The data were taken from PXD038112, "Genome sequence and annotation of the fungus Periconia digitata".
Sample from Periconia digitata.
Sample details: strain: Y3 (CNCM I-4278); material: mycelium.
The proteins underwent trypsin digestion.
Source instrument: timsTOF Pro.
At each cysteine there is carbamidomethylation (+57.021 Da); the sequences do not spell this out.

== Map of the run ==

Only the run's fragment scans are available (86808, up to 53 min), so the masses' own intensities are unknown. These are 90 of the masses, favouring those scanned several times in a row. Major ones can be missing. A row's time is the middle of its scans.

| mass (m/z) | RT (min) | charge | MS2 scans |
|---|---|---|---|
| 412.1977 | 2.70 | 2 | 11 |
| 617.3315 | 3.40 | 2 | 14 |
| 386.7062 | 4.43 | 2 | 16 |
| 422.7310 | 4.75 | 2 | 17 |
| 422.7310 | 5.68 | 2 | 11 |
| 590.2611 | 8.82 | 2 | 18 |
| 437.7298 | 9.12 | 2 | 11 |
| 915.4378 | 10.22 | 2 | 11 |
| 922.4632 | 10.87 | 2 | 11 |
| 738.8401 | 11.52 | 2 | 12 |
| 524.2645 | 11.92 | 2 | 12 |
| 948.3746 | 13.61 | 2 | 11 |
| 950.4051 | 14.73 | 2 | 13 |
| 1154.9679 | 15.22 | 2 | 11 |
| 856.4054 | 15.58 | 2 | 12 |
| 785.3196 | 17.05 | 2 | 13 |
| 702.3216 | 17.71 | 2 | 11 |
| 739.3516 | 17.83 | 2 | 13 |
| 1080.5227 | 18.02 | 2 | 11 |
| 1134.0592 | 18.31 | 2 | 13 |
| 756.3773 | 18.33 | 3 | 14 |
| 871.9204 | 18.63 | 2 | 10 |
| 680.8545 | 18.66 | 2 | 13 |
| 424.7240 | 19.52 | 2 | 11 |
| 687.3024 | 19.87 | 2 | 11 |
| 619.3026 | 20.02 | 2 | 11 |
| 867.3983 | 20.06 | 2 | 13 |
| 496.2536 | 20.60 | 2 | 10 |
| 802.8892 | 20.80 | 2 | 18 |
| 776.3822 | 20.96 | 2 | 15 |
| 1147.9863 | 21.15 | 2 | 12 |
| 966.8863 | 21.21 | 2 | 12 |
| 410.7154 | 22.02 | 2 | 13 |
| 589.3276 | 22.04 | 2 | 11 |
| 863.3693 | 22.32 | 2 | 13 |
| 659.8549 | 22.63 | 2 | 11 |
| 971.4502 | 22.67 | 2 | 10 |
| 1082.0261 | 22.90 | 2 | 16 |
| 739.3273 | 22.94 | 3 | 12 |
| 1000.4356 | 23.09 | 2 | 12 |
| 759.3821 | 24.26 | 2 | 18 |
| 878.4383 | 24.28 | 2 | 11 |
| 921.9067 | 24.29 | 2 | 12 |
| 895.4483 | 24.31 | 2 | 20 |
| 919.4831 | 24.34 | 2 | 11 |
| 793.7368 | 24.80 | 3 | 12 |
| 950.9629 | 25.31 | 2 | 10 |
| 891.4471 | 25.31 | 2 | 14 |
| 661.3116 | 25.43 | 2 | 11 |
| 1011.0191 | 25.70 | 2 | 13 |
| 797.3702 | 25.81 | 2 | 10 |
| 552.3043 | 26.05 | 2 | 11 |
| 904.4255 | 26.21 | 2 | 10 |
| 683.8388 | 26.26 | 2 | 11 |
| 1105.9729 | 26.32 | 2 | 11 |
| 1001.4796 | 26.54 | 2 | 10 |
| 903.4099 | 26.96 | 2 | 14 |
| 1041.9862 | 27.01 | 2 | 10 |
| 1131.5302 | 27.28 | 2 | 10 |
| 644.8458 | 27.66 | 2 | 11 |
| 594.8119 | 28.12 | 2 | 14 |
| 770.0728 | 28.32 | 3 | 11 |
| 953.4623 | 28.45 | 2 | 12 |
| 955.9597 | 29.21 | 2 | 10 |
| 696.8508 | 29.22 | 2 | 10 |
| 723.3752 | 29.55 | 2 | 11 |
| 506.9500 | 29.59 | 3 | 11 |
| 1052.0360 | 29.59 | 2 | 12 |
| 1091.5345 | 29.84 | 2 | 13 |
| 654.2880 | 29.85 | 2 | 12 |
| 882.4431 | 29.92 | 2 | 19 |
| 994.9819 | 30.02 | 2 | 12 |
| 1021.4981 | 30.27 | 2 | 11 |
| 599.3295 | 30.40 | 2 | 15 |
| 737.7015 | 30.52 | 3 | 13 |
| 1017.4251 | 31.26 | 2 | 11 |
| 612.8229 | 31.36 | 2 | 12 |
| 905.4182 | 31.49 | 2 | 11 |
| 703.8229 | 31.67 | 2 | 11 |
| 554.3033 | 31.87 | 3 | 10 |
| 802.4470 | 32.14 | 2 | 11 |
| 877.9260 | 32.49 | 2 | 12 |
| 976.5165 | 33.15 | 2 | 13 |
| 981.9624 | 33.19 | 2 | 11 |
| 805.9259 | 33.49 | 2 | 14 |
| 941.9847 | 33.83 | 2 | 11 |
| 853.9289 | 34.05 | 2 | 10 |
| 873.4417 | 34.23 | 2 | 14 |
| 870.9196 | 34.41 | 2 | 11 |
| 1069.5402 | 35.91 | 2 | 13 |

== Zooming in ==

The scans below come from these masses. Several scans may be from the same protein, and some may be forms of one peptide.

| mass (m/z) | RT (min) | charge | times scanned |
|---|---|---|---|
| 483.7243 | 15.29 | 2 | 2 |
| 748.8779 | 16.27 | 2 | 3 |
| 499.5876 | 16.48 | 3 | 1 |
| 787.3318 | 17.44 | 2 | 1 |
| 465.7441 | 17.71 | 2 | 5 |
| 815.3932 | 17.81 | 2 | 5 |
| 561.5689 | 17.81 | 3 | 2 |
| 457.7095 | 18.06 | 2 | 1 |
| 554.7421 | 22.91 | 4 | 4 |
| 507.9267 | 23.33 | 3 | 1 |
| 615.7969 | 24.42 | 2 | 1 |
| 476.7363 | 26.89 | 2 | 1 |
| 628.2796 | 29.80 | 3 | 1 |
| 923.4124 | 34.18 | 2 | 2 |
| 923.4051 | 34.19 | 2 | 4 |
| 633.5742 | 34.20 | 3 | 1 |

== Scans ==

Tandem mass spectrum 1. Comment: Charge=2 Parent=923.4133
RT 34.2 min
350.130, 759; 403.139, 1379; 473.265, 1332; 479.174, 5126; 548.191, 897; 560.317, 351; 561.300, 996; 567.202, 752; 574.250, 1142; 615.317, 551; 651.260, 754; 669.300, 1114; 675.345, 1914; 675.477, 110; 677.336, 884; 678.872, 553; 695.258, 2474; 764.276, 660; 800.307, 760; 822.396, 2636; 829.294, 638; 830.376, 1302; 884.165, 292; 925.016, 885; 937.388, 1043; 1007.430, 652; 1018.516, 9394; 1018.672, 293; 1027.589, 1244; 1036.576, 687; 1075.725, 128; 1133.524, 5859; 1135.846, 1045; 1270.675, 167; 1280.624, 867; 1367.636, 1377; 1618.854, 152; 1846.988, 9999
Shortlist:
#1 DAYESFDPVFDSPAASK: 90%
Protein: Uncharacterized protein (PDIGIT_LOCUS6694, A0A9W4UCF4)
Fragment matches: y5 (473.27), y8 (822.40), y10 (1018.52), y11 (1133.52), y12 (1280.62), y13 (1367.64), y15++ (830.38), b3 (350.13), b4 (479.17), b5-H2O (548.19), b6-H2O (695.26)

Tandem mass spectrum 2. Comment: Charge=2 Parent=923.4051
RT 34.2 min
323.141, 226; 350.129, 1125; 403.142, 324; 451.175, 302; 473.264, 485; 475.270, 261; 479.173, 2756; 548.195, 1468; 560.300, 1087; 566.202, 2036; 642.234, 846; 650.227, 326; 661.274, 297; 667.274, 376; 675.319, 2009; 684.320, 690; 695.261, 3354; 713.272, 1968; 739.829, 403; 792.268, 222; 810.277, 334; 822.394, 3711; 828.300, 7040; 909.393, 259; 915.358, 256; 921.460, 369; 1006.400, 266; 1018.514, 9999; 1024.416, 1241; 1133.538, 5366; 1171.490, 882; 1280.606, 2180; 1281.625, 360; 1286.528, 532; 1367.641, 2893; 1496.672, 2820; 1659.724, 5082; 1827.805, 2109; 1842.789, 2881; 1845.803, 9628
The same precursor as scan 1 and at about the same time. The peaks in common include scan 1's b3, b4, y5, y8, y10, y11, y12 and y13.
Shortlist:
#1 DAYESFDPVFDSPAASK: 99%
Protein: Uncharacterized protein (PDIGIT_LOCUS6694, A0A9W4UCF4)
Fragment matches: y5 (473.26), y6 (560.30), y7 (675.32), y8 (822.39), y9 (921.46), y10 (1018.51), y11 (1133.54), y12 (1280.61), y13 (1367.64), y13++ (684.32), y14 (1496.67), y15 (1659.72), b3 (350.13), b4 (479.17), b5 (566.20), b6 (713.27), b7 (828.30), b9 (1024.42), b10 (1171.49), b11 (1286.53), y14-H2O++ (739.83), b5-H2O (548.20), b6-H2O (695.26), b7-H2O (810.28), b9-H2O (1006.40), a4 (451.18), p (1845.80)

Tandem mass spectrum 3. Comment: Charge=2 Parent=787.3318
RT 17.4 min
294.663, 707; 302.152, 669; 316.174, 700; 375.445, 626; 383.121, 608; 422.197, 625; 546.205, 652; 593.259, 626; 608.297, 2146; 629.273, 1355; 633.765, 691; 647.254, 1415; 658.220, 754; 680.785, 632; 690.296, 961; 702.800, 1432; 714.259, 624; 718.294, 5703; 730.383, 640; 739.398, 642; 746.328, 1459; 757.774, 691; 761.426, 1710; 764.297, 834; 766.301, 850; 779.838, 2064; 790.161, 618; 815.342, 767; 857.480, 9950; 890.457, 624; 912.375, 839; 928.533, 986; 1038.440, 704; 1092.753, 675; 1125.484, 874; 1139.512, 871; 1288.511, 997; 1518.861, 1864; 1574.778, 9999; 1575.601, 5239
Shortlist:
#1 AVDYSYEDETEPR: 90%
Protein: Major facilitator superfamily (MFS) profile domain-containing protein (PDIGIT_LOCUS552, A0A9W4XJK9)
Fragment matches: y6 (746.33), y8 (1038.44), y9 (1125.48), y10 (1288.51)

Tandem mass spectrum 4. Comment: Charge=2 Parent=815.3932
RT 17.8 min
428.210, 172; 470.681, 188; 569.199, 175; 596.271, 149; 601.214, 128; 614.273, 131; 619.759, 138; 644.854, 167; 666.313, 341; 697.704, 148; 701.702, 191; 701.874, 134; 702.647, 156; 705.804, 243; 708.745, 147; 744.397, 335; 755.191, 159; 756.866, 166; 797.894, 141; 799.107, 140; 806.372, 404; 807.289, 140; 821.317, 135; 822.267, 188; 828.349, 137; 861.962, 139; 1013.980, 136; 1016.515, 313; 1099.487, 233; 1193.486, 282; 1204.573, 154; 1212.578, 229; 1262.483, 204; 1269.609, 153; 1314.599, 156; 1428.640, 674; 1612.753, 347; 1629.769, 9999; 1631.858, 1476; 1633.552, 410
Shortlist:
#1 ALDQGEGSQNVLGGER: 90%
Protein: Uncharacterized protein (PDIGIT_LOCUS3994, A0A9W4U7N1)
Fragment matches: y7 (744.40), y10 (1016.52), b4 (428.21), b6 (614.27), b11 (1099.49), b12 (1212.58), b13 (1269.61), y14-NH3 (1428.64), b6-H2O (596.27), p-H2O++ (806.37), p (1629.77)

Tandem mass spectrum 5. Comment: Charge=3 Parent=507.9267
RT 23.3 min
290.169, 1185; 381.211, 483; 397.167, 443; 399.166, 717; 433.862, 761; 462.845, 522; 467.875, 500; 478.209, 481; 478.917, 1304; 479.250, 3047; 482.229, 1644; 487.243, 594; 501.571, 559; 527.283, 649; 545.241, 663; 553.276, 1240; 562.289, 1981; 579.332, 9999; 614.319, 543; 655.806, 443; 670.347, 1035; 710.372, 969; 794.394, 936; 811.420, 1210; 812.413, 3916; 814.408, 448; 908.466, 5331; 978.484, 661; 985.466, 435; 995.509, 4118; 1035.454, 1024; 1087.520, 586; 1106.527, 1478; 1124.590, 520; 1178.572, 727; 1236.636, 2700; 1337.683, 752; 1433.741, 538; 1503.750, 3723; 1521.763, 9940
Shortlist:
#1 SPTLQSPTMPHLGR: 99%
Protein: Uncharacterized protein (PDIGIT_LOCUS6694, A0A9W4UCF4)
Fragment matches: y5 (579.33), y5++ (290.17), y6 (710.37), y7 (811.42), y8 (908.47), y9 (995.51), y10++ (562.29), y11 (1236.64), y12 (1337.68), y13+++ (478.92), b5 (527.28), b6 (614.32), b8 (812.41), y9-NH3 (978.48), y10-NH3 (1106.53), y10-H2O++ (553.28), b4-H2O (381.21), b8-H2O (794.39)

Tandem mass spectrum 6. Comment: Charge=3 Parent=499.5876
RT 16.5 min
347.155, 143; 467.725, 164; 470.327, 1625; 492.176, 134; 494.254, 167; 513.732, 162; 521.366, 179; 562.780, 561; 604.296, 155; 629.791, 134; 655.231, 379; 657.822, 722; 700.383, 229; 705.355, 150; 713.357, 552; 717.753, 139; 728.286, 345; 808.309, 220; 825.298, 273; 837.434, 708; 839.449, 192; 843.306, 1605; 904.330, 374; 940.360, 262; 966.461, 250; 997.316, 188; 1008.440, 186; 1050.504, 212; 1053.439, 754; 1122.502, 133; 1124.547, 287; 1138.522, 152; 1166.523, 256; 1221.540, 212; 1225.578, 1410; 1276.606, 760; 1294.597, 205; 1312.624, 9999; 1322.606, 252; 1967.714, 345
Shortlist:
#1 AISTGTEHDDPILK: 90%
Protein: Uncharacterized protein (PDIGIT_LOCUS6694, A0A9W4UCF4)
Fragment matches: y4 (470.33), y6 (700.38), y7 (837.43), y8 (966.46), y10 (1124.55), y10++ (562.78), y11 (1225.58), y12 (1312.62), y13++ (713.36), y9-NH3 (1050.50), y11-H2O++ (604.30), y12-H2O (1294.60), internal STGT (347.16)

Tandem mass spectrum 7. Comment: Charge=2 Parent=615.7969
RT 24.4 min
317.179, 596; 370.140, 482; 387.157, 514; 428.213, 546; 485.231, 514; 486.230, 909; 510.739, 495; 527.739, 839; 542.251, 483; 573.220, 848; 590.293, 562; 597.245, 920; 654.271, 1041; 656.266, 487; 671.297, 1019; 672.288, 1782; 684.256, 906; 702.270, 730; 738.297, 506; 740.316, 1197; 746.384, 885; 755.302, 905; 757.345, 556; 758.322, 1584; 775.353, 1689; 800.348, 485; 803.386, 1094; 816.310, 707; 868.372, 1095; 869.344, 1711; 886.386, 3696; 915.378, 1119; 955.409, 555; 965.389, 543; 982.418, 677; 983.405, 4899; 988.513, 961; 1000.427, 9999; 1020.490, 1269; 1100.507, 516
Shortlist:
#1 ALDQGEGSQNVL: 99%
Protein: Uncharacterized protein (PDIGIT_LOCUS3994, A0A9W4U7N1)
Fragment matches: y8 (803.39), b4 (428.21), b5 (485.23), b7 (671.30), b8 (758.32), b9 (886.39), b10 (1000.43), b6-NH3 (597.25), b7-NH3 (654.27), b8-H2O (740.32), b9-H2O (868.37), b10-H2O (982.42), b10-NH3 (983.41)

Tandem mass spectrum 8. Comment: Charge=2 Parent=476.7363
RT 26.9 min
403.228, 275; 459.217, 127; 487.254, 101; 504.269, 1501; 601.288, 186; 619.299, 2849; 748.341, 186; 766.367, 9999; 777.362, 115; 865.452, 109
Shortlist:
#1 SVFDTLDR: 99%
Protein: Uncharacterized protein (PDIGIT_LOCUS6694, A0A9W4UCF4)
Fragment matches: y3 (403.23), y4 (504.27), y5 (619.30), y6 (766.37), y4-NH3 (487.25), y5-H2O (601.29)

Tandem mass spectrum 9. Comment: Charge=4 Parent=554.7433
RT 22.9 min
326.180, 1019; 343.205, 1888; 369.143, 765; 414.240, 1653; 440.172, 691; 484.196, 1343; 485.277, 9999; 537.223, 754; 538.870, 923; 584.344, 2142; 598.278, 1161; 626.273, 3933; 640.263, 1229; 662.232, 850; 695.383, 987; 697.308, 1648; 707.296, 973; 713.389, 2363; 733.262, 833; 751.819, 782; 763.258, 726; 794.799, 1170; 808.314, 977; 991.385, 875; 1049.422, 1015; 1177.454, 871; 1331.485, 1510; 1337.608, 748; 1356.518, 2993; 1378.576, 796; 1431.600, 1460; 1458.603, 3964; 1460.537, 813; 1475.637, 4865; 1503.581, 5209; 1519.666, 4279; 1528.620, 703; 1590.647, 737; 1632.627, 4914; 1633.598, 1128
Shortlist: unidentified

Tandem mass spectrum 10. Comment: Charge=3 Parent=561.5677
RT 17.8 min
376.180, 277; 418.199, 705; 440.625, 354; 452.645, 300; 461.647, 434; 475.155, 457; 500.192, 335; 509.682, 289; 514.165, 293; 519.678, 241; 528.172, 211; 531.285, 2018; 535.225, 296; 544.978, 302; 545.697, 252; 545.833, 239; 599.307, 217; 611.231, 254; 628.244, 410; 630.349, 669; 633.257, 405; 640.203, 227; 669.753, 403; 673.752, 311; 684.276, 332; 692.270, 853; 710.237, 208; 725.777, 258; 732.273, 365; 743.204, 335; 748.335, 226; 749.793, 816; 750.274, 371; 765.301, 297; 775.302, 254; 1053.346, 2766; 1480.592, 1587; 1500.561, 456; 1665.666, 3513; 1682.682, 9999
Shortlist:
#1 ALDQGEGSQNVLGGER, carrying an iron(III) ion in place of three protons (+52.911 Da) at an undetermined site: 40%
Protein: Uncharacterized protein (PDIGIT_LOCUS3994, A0A9W4U7N1), if the peptide is right
Fragment matches: y4 (418.20), y5 (531.29), y6 (630.35), y12++ (628.24), y13++ (692.27), y14++ (749.79), y14+++ (500.19), b10 (1053.35), p (1682.68)

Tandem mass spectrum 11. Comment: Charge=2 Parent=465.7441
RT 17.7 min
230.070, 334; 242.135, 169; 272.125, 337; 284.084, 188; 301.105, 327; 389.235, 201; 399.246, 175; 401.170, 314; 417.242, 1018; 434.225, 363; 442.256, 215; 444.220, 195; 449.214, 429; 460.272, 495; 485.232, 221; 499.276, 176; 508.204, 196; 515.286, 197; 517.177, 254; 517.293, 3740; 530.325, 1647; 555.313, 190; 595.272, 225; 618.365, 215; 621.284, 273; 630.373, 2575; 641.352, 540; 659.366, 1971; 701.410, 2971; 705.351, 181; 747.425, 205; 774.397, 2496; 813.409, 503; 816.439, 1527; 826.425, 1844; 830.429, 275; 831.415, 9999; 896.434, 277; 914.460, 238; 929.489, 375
Shortlist:
#1 NDALGALEK: 99%
Protein: Uncharacterized protein (PDIGIT_LOCUS6694, A0A9W4UCF4)
Fragment matches: y3 (389.24), y4 (460.27), y5 (517.29), y6 (630.37), y7 (701.41), y8 (816.44), y4-H2O (442.26), b3-NH3 (284.08)

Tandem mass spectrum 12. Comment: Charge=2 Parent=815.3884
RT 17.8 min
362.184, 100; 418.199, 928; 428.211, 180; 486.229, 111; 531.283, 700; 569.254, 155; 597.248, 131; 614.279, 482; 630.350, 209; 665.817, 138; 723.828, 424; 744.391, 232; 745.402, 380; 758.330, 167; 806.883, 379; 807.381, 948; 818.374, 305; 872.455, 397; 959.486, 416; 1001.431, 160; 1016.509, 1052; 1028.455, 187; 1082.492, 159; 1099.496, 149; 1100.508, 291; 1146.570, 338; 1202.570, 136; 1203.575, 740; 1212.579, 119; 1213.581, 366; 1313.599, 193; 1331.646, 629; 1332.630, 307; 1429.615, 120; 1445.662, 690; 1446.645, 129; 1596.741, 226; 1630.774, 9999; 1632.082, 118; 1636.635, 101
Same precursor as scan 4 and at about the same time. Shared peaks include scan 4's b4, b6, b11, b12, y7 and y10.
Shortlist:
#1 ALDQGEGSQNVLGGER: 99%
Protein: Uncharacterized protein (PDIGIT_LOCUS3994, A0A9W4U7N1)
Fragment matches: y4 (418.20), y5 (531.28), y6 (630.35), y7 (744.39), y8 (872.46), y9 (959.49), y10 (1016.51), y12 (1202.57), y13++ (665.82), y14 (1445.66), b4 (428.21), b6 (614.28), b8 (758.33), b11 (1099.50), b12 (1212.58), y13-NH3 (1313.60), b6-NH3 (597.25), p-NH3++ (806.88)

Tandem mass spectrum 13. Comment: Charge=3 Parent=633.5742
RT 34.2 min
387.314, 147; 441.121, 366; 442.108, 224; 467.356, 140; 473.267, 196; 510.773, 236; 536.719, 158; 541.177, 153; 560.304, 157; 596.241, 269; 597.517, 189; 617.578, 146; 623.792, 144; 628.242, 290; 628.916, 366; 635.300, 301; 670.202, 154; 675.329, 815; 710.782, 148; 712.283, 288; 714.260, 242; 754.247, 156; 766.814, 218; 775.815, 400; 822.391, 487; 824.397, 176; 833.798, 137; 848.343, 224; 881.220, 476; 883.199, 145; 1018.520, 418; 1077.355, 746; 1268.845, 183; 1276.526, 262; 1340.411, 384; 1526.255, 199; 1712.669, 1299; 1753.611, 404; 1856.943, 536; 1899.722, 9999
Shortlist:
#1 DAYESFDPVFDSPAASK with an iron(III) ion in place of three protons (+52.911 Da); the site is not settled: 40%
Protein: Uncharacterized protein (PDIGIT_LOCUS6694, A0A9W4UCF4), if the peptide is right
Fragment matches: y5 (473.27), y6 (560.30), y7 (675.33), y8 (822.39), y10 (1018.52), y13++ (710.78), y15 (1712.67), b7 (881.22), b9 (1077.36)

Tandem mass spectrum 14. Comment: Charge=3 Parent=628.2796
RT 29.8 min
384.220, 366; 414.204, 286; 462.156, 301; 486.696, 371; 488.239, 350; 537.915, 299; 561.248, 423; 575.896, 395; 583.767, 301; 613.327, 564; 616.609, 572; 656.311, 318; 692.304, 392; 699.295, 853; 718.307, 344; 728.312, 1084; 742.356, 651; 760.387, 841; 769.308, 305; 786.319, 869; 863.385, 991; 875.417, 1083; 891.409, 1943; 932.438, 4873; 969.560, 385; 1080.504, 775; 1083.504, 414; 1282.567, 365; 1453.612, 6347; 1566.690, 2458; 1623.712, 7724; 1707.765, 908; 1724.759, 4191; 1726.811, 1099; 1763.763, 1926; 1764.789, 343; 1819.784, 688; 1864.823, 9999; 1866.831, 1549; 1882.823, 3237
Shortlist:
#1 TGTGLGDDSFGDFEHLSK: 99%
Protein: Uncharacterized protein (PDIGIT_LOCUS6694, A0A9W4UCF4)
Fragment matches: y5 (613.33), y6 (760.39), y7 (875.42), y8 (932.44), y10++ (583.77), y13 (1453.61), y14 (1566.69), y15 (1623.71), y16 (1724.76), y13-H2O++ (718.31), y17-H2O (1763.76), b8-H2O (699.30), b9-H2O (786.32), p (1882.82)

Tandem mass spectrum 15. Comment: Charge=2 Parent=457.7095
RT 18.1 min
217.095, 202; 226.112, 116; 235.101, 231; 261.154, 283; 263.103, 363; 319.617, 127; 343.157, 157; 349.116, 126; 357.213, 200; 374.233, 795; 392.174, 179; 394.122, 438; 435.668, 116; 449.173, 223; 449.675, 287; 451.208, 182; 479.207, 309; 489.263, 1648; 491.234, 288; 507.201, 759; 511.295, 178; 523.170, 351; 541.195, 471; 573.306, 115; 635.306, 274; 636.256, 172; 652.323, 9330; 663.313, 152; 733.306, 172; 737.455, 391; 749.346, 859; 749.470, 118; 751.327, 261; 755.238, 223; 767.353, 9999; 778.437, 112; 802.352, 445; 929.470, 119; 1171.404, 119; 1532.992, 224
Shortlist:
#1 FDYDINK: 99%
Protein: Uncharacterized protein (PDIGIT_LOCUS6694, A0A9W4UCF4)
Fragment matches: y2 (261.15), y3 (374.23), y4 (489.26), y5 (652.32), y6 (767.35), b2 (263.10), b4 (541.20), y3-NH3 (357.21), y5-NH3 (635.31), y6-H2O (749.35), b4-H2O (523.17), b5-H2O (636.26), internal DIN (343.16), internal DYD (394.12)

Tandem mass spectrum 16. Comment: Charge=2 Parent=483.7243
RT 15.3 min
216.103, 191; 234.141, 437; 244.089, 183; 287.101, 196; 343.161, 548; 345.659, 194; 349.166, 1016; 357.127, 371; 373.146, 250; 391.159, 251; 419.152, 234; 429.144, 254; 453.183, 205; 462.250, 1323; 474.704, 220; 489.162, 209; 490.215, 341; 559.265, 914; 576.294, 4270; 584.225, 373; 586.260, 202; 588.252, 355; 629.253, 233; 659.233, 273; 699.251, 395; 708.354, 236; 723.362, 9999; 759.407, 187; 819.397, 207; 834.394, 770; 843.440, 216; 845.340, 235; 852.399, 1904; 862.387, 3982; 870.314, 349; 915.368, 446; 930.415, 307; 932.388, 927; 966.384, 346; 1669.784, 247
Shortlist:
#1 NEFNLDSK: 99%
Protein: Uncharacterized protein (PDIGIT_LOCUS3994, A0A9W4U7N1)
Fragment matches: y2 (234.14), y3 (349.17), y4 (462.25), y5 (576.29), y6 (723.36), y7 (852.40), b2 (244.09), b3 (391.16), y5-NH3 (559.27), y7-H2O (834.39), b3-H2O (373.15)

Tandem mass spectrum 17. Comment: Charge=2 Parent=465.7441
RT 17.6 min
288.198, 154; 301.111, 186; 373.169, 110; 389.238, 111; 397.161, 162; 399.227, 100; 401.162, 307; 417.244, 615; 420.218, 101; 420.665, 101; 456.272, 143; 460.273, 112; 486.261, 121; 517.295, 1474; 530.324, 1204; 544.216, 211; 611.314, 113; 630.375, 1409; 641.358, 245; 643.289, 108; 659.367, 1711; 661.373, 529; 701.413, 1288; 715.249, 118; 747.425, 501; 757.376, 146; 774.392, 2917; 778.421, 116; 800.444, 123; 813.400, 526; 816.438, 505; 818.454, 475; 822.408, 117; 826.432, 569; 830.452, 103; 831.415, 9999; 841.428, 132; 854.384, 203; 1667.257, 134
The same precursor as scan 11 and at about the same time. Recurring here: that scan's y3, y4, y5, y6, y7 and y8.
Shortlist:
#1 NDALGALEK: 99%
Protein: Uncharacterized protein (PDIGIT_LOCUS6694, A0A9W4UCF4)
Fragment matches: y3 (389.24), y4 (460.27), y5 (517.30), y6 (630.38), y7 (701.41), y8 (816.44), b3 (301.11)
Probably co-isolated: VGDEIEIR (2+, m/z 465.75): y2 (288.20), b4 (401.16), y3 (417.24), y4 (530.32), b6 (643.29), y5 (659.37), y6 (774.39), y7 (831.42)

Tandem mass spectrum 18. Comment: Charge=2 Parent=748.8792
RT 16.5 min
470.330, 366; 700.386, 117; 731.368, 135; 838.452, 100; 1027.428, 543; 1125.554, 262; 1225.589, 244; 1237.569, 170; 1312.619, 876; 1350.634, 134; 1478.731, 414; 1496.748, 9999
Same neutral mass as scan 6, at another charge and at about the same time. The peaks in common include scan 6's y4, y6, y11 and y12.
Shortlist:
#1 AISTGTEHDDPILK: 90%
Protein: Uncharacterized protein (PDIGIT_LOCUS6694, A0A9W4UCF4)
Fragment matches: y4 (470.33), y6 (700.39), y11 (1225.59), y12 (1312.62), b10 (1027.43), b12 (1237.57), b13 (1350.63), p (1496.75)

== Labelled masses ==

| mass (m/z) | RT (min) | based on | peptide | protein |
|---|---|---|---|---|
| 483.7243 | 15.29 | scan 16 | NEFNLDSK | Uncharacterized protein (A0A9W4U7N1) |
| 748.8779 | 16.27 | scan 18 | AISTGTEHDDPILK | Uncharacterized protein (A0A9W4UCF4) |
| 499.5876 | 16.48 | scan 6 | AISTGTEHDDPILK | Uncharacterized protein (A0A9W4UCF4) |
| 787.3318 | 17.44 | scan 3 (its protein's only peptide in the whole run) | AVDYSYEDETEPR | Major facilitator superfamily (MFS) profile domain-containing protein (A0A9W4XJK9) (rests on one peptide) |
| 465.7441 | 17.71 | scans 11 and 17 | NDALGALEK | Uncharacterized protein (A0A9W4UCF4) |
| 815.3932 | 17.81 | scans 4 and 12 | ALDQGEGSQNVLGGER | Uncharacterized protein (A0A9W4U7N1) |
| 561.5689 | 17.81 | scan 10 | ALDQGEGSQNVLGGER plus an iron(III) ion in place of three protons (+52.911 Da), site not determined (only a guess) | Uncharacterized protein (A0A9W4U7N1), if the peptide is right |
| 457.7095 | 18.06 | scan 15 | FDYDINK | Uncharacterized protein (A0A9W4UCF4) |
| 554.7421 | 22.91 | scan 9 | unknown | - |
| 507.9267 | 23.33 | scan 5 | SPTLQSPTMPHLGR | Uncharacterized protein (A0A9W4UCF4) |
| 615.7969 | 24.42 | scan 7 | ALDQGEGSQNVL | Uncharacterized protein (A0A9W4U7N1) |
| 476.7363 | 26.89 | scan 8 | SVFDTLDR | Uncharacterized protein (A0A9W4UCF4) |
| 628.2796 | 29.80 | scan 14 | TGTGLGDDSFGDFEHLSK | Uncharacterized protein (A0A9W4UCF4) |
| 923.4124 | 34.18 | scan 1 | DAYESFDPVFDSPAASK | Uncharacterized protein (A0A9W4UCF4) |
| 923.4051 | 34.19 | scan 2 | DAYESFDPVFDSPAASK | Uncharacterized protein (A0A9W4UCF4) |
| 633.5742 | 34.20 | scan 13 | DAYESFDPVFDSPAASK plus an iron(III) ion in place of three protons (+52.911 Da), site not determined (only a guess) | Uncharacterized protein (A0A9W4UCF4), if the peptide is right |

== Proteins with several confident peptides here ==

- Scans 1, 2, 5, 6, 8, 11, 14, 15, 17 and 18: 7 peptides of Uncharacterized protein (PDIGIT_LOCUS6694, A0A9W4UCF4). These scans cover residues 1246-1262, 1274-1291, 1333-1340, 1350-1377 and 1387-1402 of its 1410 residues. Scan 13 may belong here too.
- Scans 4, 7, 12 and 16: 3 peptides of Uncharacterized protein (PDIGIT_LOCUS3994, A0A9W4U7N1). These scans cover residues 32-39 and 178-193 of its 211 residues. Scan 10 may belong here too.